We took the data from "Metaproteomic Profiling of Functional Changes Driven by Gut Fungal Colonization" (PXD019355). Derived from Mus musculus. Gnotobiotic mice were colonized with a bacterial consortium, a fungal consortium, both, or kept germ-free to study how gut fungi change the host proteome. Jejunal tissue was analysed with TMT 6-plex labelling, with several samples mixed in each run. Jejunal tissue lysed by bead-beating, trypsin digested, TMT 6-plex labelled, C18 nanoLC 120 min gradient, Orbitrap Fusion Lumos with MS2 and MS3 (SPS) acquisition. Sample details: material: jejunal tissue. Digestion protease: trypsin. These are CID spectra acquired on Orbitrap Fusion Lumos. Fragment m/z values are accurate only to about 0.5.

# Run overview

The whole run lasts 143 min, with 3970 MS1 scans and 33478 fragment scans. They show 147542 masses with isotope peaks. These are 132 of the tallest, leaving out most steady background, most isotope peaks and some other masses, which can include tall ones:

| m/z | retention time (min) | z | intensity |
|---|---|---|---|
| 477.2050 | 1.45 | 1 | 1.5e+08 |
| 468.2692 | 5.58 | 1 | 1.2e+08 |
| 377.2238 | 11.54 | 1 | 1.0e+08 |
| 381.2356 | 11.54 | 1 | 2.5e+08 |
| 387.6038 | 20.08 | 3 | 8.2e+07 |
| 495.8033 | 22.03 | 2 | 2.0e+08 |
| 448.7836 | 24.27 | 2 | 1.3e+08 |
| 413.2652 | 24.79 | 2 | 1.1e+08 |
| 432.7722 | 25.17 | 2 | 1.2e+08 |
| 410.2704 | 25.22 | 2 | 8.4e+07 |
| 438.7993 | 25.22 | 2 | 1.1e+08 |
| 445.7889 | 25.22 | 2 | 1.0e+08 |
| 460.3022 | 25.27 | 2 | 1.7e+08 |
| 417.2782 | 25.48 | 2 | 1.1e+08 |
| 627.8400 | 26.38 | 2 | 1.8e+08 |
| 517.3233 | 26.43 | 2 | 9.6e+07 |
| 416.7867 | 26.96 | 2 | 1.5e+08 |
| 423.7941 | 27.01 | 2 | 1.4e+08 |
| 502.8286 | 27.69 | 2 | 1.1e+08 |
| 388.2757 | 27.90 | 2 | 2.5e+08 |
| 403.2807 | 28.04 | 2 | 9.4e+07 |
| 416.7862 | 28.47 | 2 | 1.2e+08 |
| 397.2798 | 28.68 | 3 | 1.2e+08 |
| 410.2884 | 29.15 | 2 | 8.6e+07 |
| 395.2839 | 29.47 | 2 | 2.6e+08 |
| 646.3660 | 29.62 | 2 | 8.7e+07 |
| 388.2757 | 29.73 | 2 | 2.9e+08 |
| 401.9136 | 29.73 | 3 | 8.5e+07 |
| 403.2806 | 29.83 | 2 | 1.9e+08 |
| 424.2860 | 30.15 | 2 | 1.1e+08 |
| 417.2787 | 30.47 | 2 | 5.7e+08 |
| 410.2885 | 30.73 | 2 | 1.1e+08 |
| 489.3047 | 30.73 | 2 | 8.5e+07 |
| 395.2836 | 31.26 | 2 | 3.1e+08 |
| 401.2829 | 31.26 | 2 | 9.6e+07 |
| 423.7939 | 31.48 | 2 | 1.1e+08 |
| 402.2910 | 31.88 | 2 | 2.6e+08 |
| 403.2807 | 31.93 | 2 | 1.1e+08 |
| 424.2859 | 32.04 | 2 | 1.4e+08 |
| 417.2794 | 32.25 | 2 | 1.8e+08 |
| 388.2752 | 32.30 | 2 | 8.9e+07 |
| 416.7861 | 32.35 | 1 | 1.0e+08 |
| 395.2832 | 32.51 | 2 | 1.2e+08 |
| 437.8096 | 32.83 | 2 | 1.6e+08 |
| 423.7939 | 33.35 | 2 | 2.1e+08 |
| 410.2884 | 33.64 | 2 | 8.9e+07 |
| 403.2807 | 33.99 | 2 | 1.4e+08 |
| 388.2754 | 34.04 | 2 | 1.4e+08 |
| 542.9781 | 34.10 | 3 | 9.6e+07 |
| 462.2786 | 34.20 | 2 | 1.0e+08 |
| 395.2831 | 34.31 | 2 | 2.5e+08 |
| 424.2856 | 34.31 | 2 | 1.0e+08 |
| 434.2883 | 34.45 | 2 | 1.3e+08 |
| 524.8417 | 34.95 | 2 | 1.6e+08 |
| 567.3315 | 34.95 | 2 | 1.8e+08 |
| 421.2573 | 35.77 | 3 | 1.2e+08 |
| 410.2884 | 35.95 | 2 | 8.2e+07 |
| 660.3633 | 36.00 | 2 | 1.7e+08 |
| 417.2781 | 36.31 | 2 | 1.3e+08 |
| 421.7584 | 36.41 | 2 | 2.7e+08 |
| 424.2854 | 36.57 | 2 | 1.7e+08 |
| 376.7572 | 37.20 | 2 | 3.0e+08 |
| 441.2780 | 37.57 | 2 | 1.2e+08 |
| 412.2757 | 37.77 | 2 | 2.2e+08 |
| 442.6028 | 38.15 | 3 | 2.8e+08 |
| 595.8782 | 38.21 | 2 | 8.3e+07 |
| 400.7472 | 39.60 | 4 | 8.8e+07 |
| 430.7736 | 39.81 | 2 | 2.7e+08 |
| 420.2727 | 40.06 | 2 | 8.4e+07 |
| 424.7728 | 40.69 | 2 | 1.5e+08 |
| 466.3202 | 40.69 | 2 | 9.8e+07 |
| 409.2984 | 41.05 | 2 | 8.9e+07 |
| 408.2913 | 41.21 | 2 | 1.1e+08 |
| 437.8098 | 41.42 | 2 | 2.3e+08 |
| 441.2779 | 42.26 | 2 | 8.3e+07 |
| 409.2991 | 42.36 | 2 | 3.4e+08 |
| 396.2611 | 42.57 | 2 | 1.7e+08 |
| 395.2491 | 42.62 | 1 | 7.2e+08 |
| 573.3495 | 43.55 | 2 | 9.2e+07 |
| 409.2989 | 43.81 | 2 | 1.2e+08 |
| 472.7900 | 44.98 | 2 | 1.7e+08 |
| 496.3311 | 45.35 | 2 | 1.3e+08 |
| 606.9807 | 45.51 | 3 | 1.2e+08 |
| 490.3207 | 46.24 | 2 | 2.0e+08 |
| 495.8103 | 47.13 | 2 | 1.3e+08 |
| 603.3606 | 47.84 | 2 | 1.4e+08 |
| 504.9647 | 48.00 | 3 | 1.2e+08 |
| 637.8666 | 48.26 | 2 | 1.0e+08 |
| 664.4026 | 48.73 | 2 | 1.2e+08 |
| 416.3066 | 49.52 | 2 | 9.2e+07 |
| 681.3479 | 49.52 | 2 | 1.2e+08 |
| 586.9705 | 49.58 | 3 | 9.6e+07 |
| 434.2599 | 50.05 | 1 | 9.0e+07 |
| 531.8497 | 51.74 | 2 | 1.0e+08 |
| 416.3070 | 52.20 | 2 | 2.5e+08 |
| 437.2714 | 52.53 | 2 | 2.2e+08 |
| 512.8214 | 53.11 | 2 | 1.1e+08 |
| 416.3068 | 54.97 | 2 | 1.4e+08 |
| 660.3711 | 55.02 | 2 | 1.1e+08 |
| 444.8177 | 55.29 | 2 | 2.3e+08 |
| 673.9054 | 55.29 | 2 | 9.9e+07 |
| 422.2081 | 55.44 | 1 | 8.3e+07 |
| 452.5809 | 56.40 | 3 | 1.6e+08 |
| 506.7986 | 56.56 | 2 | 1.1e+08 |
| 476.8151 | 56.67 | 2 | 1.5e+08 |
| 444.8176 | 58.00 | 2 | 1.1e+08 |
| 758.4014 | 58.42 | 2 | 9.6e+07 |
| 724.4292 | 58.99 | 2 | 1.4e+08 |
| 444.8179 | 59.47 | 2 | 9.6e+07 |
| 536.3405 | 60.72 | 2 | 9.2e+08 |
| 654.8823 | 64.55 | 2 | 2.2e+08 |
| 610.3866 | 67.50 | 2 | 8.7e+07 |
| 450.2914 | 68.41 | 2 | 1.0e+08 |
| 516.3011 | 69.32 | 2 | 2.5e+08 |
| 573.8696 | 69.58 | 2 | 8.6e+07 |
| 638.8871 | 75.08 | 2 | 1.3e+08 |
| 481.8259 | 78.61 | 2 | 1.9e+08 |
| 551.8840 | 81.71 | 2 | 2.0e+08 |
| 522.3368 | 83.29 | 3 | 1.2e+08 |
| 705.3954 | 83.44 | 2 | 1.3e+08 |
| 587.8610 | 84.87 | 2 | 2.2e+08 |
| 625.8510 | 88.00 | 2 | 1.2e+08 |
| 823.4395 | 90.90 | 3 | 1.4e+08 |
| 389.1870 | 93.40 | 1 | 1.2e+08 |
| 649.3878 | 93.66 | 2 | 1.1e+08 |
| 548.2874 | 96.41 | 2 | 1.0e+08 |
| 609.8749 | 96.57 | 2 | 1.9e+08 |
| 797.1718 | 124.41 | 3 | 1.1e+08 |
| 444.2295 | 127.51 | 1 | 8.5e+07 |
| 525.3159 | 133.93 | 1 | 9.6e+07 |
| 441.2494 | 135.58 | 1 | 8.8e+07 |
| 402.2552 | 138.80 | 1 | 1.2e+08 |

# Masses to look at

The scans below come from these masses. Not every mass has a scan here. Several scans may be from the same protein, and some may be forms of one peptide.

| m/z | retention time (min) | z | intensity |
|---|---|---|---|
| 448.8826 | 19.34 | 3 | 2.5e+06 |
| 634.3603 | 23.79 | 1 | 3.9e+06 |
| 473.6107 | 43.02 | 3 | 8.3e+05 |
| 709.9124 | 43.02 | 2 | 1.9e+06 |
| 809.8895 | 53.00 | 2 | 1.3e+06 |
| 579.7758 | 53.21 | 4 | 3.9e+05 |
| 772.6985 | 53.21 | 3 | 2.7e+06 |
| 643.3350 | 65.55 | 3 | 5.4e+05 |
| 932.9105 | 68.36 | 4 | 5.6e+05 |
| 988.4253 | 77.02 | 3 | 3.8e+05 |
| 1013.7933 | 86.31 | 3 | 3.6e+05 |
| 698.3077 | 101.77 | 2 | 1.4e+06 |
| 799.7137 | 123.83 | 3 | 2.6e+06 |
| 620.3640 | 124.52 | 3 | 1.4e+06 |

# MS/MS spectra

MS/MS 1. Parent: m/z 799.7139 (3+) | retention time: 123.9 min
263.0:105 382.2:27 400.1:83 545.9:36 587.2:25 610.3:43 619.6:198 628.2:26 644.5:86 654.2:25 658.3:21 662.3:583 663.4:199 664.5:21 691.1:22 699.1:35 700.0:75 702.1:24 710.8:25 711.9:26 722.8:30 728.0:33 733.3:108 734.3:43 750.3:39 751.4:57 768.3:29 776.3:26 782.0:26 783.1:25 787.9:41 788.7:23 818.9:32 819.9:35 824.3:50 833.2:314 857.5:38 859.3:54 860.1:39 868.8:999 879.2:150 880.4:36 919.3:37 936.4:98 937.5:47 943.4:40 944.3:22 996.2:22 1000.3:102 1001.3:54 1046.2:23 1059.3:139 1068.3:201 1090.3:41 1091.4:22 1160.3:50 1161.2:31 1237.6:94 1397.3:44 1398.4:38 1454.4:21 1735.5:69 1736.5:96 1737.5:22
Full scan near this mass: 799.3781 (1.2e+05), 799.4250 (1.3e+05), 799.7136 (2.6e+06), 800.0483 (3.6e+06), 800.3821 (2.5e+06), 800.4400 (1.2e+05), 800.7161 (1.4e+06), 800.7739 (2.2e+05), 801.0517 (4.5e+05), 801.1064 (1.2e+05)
Peptide: [TMT6plex]-VEEYEGPGFC[Carbamidomethyl]GPLAPGTGSPF
ID confidence: 99%
Fragment assignments:
- 263.0: y2
- 587.2: b3
- 619.6: b9++
- 662.3: y7
- 663.4: y7 isotope
- 699.1: b10++
- 733.3: y8
- 734.3: y8 isotope
- 750.3: b4
- 776.3: b12++
- 833.2: b13++
- 859.3: b14-H2O++
- 868.8: b14++
- 879.2: b5
- 880.4: b5 isotope
- 936.4: b6
- 937.5: b6 isotope
- 943.4: y10
- 944.3: y10 isotope
- 1000.3: y11
- 1001.3: y11 isotope
- 1059.3: b19-H2O++ or b19-NH3++
- 1068.3: b19++
- 1090.3: b8
- 1091.4: b8 isotope
- 1160.3: y12
- 1161.2: y12 isotope
- 1237.6: b9
- 1454.4: b11

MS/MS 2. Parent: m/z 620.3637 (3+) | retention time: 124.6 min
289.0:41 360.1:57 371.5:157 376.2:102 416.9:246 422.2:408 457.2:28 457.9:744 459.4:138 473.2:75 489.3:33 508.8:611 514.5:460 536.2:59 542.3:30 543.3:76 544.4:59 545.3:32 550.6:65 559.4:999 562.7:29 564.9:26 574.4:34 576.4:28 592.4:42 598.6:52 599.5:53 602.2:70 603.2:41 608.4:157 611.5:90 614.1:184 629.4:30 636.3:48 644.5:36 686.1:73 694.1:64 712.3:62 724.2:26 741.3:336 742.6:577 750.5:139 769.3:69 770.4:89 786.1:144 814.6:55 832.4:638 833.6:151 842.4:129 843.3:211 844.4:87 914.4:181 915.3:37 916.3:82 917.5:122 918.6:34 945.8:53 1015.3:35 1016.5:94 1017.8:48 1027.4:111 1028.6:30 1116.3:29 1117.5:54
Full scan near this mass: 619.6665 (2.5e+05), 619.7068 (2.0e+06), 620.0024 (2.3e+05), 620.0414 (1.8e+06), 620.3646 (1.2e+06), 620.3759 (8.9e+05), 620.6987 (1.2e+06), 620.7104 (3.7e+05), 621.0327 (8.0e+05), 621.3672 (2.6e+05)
Peptide: [TMT6plex]-VNGVLMALPVYLAGGR
ID confidence: 99%
Fragment assignments:
- 289.0: y3
- 360.1: y4
- 416.9: y8++
- 422.2: b6++
- 457.9: b7++
- 508.8: y10++
- 514.5: b8++
- 562.7: b9++
- 574.4: y11++
- 636.3: y6
- 712.3: b5
- 741.3: b12-H2O++
- 750.5: b12++
- 786.1: b13++
- 832.4: y8
- 833.6: y8 isotope
- 843.3: b6
- 844.4: b6 isotope
- 914.4: b7
- 915.3: b7 isotope
- 1016.5: y10
- 1027.4: b8
- 1028.6: b8 isotope

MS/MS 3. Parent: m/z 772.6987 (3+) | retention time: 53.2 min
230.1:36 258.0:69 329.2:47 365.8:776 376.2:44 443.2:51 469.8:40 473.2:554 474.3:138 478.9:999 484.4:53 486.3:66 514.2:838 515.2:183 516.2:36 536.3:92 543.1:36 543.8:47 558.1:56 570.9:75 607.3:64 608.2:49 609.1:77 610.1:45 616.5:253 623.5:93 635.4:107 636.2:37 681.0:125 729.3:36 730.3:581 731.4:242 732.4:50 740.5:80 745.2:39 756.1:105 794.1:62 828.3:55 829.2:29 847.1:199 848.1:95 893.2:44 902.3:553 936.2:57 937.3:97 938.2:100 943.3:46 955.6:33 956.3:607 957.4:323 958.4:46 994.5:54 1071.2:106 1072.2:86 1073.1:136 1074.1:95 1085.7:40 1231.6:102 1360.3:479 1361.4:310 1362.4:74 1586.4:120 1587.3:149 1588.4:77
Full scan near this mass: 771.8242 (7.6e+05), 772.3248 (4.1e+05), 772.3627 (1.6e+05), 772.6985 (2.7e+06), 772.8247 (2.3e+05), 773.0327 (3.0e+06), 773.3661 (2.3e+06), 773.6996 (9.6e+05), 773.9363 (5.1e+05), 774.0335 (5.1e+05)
Peptide: [TMT6plex]-VGGAPGC[Carbamidomethyl]DQC[Carbamidomethyl]EPEPC[Carbamidomethyl]PK[TMT6plex]
ID confidence: 99%
Fragment assignments:
- 329.2: b1
- 365.8: y4++
- 376.2: y1
- 443.2: b3
- 473.2: y2
- 474.3: y2 isotope
- 478.9: y6++
- 514.2: b4
- 515.2: b4 isotope
- 536.3: b9++
- 543.1: y7++
- 607.3: b10-H2O++
- 616.5: b10++
- 623.5: y8++
- 681.0: b11++
- 729.3: b12++
- 730.3: y4
- 731.4: y4 isotope
- 828.3: b7
- 829.2: b7 isotope
- 902.3: y13++
- 937.3: y14++
- 938.2: y6-H2O
- 943.3: b8
- 956.3: y6
- 957.4: y6 isotope
- 994.5: y16++
- 1071.2: b9
- 1072.2: b9 isotope
- 1231.6: b10
- 1360.3: b11
- 1361.4: b11 isotope
- 1586.4: b13

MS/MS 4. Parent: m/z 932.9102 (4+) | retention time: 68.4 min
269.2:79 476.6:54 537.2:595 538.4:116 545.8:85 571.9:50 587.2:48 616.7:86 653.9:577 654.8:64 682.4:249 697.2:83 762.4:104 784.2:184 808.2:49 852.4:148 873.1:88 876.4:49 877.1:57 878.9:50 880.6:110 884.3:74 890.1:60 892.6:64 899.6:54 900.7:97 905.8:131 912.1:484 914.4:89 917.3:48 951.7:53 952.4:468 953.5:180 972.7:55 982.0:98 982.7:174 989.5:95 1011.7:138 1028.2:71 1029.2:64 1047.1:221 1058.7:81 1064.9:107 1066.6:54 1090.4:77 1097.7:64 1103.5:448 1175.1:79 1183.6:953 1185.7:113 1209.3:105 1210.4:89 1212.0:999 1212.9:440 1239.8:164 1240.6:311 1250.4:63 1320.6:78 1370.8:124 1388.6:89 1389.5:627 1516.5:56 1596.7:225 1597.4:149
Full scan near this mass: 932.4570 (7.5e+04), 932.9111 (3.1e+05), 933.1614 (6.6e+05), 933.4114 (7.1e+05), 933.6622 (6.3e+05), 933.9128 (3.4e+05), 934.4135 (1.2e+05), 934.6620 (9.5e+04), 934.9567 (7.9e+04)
Peptide: [TMT6plex]-TQAGC[Carbamidomethyl]EITC[Carbamidomethyl]PDNSHYELC[Carbamidomethyl]GPPC[Carbamidomethyl]PASC[Carbamidomethyl]PPPAR
ID confidence: 99%
Fragment assignments:
- 269.2: y5++
- 476.6: y9++
- 537.2: y5
- 538.4: y5 isotope
- 545.8: b8++
- 587.2: b4
- 653.9: y12++
- 682.4: y13++
- 697.2: y6
- 762.4: y14++
- 784.2: y7
- 876.4: b6
- 880.6: y23+++
- 900.7: b14++
- 914.4: y24+++
- 952.4: y9
- 953.5: y9 isotope
- 982.7: b15++
- 989.5: b7
- 1047.1: b16++
- 1090.4: b8
- 1103.5: b17++
- 1183.6: b18++
- 1209.3: y11
- 1210.4: y11 isotope
- 1212.0: b19++
- 1239.8: y22++
- 1250.4: b9
- 1370.8: y24++
- 1389.5: b22++
- 1516.5: b25++
- 1596.7: b26++

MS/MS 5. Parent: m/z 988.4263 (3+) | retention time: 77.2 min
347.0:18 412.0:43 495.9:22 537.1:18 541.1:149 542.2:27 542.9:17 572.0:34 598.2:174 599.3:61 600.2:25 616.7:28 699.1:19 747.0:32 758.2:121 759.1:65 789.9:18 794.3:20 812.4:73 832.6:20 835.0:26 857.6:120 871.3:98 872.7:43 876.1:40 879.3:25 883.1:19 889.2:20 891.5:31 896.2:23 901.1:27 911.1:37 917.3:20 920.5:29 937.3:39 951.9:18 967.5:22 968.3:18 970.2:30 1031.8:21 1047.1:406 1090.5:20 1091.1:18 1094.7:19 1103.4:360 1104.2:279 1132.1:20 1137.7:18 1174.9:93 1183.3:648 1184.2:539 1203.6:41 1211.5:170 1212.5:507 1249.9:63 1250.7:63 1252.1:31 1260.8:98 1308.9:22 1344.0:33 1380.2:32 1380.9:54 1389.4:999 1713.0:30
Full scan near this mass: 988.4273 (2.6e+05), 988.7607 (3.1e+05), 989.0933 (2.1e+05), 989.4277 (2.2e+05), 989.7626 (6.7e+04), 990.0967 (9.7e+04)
Against scan 4, the neutral mass is about 765.35 Da lighter. Recurring here: that scan's b8, b14++, b16++, b17++, b18++, b19++ and b22++. Shifted by that mass, divided by the ion's charge: scan 4's y22++ to 857.6 (y15++ here).
Peptide: [TMT6plex]-TQAGC[Carbamidomethyl]EITC[Carbamidomethyl]PDNSHYELC[Carbamidomethyl]GPPC[Carbamidomethyl]PA
ID confidence: 99%
Fragment assignments:
- 541.1: y5
- 542.2: y5 isotope
- 598.2: y6
- 599.3: y6 isotope
- 758.2: y7
- 759.1: y7 isotope
- 857.6: y15++
- 871.3: y8
- 901.1: b14++
- 937.3: y16++
- 1047.1: b16++
- 1090.5: b8
- 1103.4: b17++
- 1174.9: b18-NH3++ or b18-H2O++
- 1183.3: b18++
- 1212.5: b19++
- 1260.8: b20++
- 1308.9: b21++
- 1389.4: b22++

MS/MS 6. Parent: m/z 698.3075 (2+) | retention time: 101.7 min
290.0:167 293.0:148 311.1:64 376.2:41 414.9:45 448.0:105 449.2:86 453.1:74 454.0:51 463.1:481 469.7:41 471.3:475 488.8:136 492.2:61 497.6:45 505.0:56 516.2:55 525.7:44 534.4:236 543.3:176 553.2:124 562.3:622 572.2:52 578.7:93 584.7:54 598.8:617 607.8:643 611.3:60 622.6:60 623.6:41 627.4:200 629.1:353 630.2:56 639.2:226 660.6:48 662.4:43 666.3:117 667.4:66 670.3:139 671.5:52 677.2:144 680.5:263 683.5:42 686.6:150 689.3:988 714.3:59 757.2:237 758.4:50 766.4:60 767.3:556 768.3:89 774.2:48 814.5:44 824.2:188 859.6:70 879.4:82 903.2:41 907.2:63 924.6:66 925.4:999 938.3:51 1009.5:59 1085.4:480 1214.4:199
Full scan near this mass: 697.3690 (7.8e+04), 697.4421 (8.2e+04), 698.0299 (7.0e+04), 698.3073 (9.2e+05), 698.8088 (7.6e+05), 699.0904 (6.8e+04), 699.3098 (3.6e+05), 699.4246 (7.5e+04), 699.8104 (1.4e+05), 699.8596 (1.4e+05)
Peptide: [TMT6plex]-FDFQGTC[Carbamidomethyl]EY
ID confidence: 99%
Fragment assignments:
- 293.0: y2-H2O
- 311.1: y2
- 453.1: y3-H2O
- 471.3: y3
- 492.2: b2
- 572.2: y4
- 611.3: a3
- 629.1: y5
- 630.2: y5 isotope
- 639.2: b3
- 689.3: p-H2O++
- 757.2: y6
- 767.3: b4
- 768.3: b4 isotope
- 824.2: b5
- 925.4: b6
- 1085.4: b7
- 1214.4: b8

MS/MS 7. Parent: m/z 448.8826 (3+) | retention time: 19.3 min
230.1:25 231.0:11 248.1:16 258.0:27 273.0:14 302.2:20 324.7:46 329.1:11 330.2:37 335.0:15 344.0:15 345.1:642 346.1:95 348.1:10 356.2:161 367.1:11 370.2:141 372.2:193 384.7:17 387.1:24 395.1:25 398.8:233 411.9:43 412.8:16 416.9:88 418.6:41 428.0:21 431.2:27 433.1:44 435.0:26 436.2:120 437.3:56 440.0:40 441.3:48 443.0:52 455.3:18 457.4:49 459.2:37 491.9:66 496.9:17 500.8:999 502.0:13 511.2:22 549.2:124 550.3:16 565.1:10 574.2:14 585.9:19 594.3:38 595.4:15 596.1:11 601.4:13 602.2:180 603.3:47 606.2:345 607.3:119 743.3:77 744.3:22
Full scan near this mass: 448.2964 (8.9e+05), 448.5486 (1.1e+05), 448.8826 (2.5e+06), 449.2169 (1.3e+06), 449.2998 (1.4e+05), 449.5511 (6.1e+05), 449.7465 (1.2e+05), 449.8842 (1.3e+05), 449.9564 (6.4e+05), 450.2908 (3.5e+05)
Peptide: [TMT6plex]-DPC[Carbamidomethyl]HGITC[Carbamidomethyl]R
ID confidence: 99%
Fragment assignments:
- 345.1: b1
- 370.2: b4++
- 372.2: y6++
- 398.8: b5++
- 436.2: y3
- 500.8: y8++
- 549.2: y4
- 550.3: y4 isotope
- 602.2: b3
- 603.3: b3 isotope
- 606.2: y5
- 607.3: y5 isotope
- 743.3: y6
- 744.3: y6 isotope

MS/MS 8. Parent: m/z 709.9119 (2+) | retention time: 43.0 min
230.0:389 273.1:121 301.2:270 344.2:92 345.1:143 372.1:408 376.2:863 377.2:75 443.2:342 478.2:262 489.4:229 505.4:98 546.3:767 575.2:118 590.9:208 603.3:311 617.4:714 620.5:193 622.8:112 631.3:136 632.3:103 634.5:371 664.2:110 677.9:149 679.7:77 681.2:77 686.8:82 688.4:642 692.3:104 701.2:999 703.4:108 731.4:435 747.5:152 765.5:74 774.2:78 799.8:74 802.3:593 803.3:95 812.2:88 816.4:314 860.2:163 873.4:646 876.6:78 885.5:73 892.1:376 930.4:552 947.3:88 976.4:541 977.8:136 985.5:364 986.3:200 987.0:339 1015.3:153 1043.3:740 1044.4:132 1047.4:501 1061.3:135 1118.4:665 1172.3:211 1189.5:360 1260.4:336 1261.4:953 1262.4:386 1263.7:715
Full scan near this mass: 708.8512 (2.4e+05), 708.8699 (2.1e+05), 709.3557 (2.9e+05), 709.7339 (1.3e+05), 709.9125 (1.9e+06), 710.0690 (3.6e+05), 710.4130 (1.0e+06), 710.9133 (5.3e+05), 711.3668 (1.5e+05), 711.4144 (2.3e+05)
Peptide: [TMT6plex]-AAAC[Carbamidomethyl]QAAGIK[TMT6plex]
ID confidence: 99%
Fragment assignments:
- 273.1: a1
- 301.2: b1
- 344.2: a2
- 345.1: y5++
- 372.1: b2
- 376.2: y1
- 377.2: y1 isotope
- 443.2: b3
- 489.4: y2
- 546.3: y3
- 575.2: a4
- 603.3: b4
- 617.4: y4
- 688.4: y5
- 701.2: p-H2O++
- 731.4: b5
- 774.2: a6
- 802.3: b6
- 803.3: b6 isotope
- 816.4: y6
- 873.4: b7
- 930.4: b8
- 976.4: y7
- 1043.3: b9
- 1044.4: b9 isotope
- 1047.4: y8
- 1118.4: y9

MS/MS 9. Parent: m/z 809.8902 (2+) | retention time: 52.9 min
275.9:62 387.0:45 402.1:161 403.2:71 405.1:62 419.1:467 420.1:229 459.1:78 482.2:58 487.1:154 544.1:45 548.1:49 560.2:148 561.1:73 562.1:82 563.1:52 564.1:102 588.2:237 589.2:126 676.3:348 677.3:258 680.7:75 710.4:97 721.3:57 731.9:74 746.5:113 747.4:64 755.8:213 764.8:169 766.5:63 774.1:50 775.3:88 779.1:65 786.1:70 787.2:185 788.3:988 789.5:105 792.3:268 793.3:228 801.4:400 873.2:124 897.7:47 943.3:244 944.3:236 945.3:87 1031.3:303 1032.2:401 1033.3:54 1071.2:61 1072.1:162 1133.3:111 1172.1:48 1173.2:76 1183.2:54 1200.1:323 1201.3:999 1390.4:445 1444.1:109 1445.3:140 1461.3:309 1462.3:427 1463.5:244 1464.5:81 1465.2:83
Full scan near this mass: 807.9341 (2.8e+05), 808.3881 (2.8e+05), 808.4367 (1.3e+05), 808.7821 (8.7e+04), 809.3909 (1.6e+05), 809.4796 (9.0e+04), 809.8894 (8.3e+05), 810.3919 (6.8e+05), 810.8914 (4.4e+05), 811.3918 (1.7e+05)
Peptide: [TMT6plex]-PC[Carbamidomethyl]TPEEQEPFR
ID confidence: 99%
Fragment assignments:
- 402.1: y3-NH3
- 419.1: y3
- 459.1: a2
- 487.1: b2
- 548.1: y4
- 560.2: a3
- 588.2: b3
- 676.3: y5
- 787.2: y6-H2O
- 943.3: b6
- 1031.3: y8

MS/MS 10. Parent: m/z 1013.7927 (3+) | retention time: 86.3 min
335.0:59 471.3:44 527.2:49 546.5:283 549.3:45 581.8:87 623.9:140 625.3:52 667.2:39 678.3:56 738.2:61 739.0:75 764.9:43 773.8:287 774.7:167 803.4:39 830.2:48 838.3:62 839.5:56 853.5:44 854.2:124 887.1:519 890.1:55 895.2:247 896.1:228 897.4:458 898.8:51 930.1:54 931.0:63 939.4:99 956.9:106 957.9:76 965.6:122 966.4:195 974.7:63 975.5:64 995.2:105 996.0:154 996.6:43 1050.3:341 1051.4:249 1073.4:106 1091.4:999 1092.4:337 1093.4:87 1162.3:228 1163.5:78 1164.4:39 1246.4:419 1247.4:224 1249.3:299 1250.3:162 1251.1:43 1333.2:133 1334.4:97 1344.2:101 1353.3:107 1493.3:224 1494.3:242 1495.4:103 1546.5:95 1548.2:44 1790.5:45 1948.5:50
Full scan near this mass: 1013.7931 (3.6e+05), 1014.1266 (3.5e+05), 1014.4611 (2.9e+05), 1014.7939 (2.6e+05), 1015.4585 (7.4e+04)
Peptide: [TMT6plex]-QLC[Carbamidomethyl]GDSC[Carbamidomethyl]PVSC[Carbamidomethyl]PSLSAPVGC[Carbamidomethyl]ETIC[Carbamidomethyl]R
ID confidence: 99%
Fragment assignments:
- 335.0: y2
- 471.3: b2
- 546.5: y9++
- 549.3: y4
- 581.8: y10++
- 623.9: b9++
- 625.3: y11++
- 667.2: b10++
- 678.3: y5
- 764.9: y14-H2O++
- 773.8: y14++
- 803.4: b5
- 830.2: b13-H2O++
- 838.3: y6
- 839.5: b13++
- 854.2: y15++
- 887.1: b14-H2O++
- 890.1: b6
- 895.2: y7
- 897.4: y16++
- 939.4: b15++
- 965.6: b16-H2O++
- 974.7: b16++
- 996.0: y18++
- 1050.3: b7
- 1051.4: b7 isotope
- 1073.4: y9-H2O or b18++
- 1091.4: y9
- 1092.4: y9 isotope
- 1162.3: y10
- 1163.5: y10 isotope
- 1246.4: b9
- 1247.4: b9 isotope
- 1249.3: y11
- 1250.3: y11 isotope
- 1333.2: b10 or y24-NH3++
- 1353.3: b23++
- 1493.3: b11
- 1494.3: b11 isotope
- 1546.5: y14
- 1790.5: b14
- 1948.5: b16

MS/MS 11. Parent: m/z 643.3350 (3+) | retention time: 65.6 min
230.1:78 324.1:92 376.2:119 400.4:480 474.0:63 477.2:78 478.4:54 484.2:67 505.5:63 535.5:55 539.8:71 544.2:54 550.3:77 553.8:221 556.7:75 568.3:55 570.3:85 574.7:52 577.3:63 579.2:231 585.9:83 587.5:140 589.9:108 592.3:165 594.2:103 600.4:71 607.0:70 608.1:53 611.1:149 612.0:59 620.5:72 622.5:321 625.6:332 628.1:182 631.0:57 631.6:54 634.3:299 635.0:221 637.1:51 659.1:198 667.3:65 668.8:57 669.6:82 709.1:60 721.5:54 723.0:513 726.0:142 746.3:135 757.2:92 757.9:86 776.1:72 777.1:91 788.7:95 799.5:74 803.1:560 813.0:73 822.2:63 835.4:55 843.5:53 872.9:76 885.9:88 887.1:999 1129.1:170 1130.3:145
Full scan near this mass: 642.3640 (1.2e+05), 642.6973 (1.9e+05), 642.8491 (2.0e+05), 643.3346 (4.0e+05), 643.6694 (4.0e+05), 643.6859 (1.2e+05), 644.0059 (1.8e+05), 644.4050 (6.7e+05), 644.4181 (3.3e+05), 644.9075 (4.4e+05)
Peptide: [TMT6plex]-K[TMT6plex]PDFC[Carbamidomethyl]PLQC[Carbamidomethyl]PAH
ID confidence: 99%
Fragment assignments:
- 324.1: y3
- 400.4: b3++
- 484.2: y4
- 553.8: b5++
- 587.5: b1
- 594.2: y5-H2O
- 622.5: y10++
- 659.1: b7++
- 667.3: b2-NH3
- 723.0: b8++
- 799.5: b3
- 803.1: b9++
- 822.2: y7
- 887.1: b11++

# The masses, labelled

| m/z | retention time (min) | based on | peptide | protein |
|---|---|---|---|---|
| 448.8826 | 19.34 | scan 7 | [TMT6plex]-DPC[Carbamidomethyl]HGITC[Carbamidomethyl]R | Fcgbp |
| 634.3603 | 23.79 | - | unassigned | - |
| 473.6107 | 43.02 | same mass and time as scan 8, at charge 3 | [TMT6plex]-AAAC[Carbamidomethyl]QAAGIK[TMT6plex] | Fcgbp |
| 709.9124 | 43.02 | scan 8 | [TMT6plex]-AAAC[Carbamidomethyl]QAAGIK[TMT6plex] | Fcgbp |
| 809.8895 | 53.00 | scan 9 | [TMT6plex]-PC[Carbamidomethyl]TPEEQEPFR | Fcgbp |
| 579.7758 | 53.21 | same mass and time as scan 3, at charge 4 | [TMT6plex]-VGGAPGC[Carbamidomethyl]DQC[Carbamidomethyl]EPEPC[Carbamidomethyl]PK[TMT6plex] | Fcgbp |
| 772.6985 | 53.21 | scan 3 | [TMT6plex]-VGGAPGC[Carbamidomethyl]DQC[Carbamidomethyl]EPEPC[Carbamidomethyl]PK[TMT6plex] | Fcgbp |
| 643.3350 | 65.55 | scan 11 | [TMT6plex]-K[TMT6plex]PDFC[Carbamidomethyl]PLQC[Carbamidomethyl]PAH | Fcgbp |
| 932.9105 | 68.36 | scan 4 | [TMT6plex]-TQAGC[Carbamidomethyl]EITC[Carbamidomethyl]PDNSHYELC[Carbamidomethyl]GPPC[Carbamidomethyl]PASC[Carbamidomethyl]PPPAR | Fcgbp |
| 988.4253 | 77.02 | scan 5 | [TMT6plex]-TQAGC[Carbamidomethyl]EITC[Carbamidomethyl]PDNSHYELC[Carbamidomethyl]GPPC[Carbamidomethyl]PA | Fcgbp |
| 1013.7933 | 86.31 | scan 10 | [TMT6plex]-QLC[Carbamidomethyl]GDSC[Carbamidomethyl]PVSC[Carbamidomethyl]PSLSAPVGC[Carbamidomethyl]ETIC[Carbamidomethyl]R | Fcgbp |
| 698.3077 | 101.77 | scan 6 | [TMT6plex]-FDFQGTC[Carbamidomethyl]EY | Fcgbp |
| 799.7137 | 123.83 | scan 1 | [TMT6plex]-VEEYEGPGFC[Carbamidomethyl]GPLAPGTGSPF | Fcgbp |
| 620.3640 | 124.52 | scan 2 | [TMT6plex]-VNGVLMALPVYLAGGR | Fcgbp |

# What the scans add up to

- Scans 1, 2, 3, 4, 5, 6, 7, 8, 9, 10 and 11: 11 peptides of Mucin-2 (Fcgbp, E9Q9C6). These scans cover residues 1223-1231, 1336-1351, 1449-1469, 1507-1516, 1522-1552, 1668-1676, 1814-1841, 1909-1920 and 1924-1948 of its 2583 residues.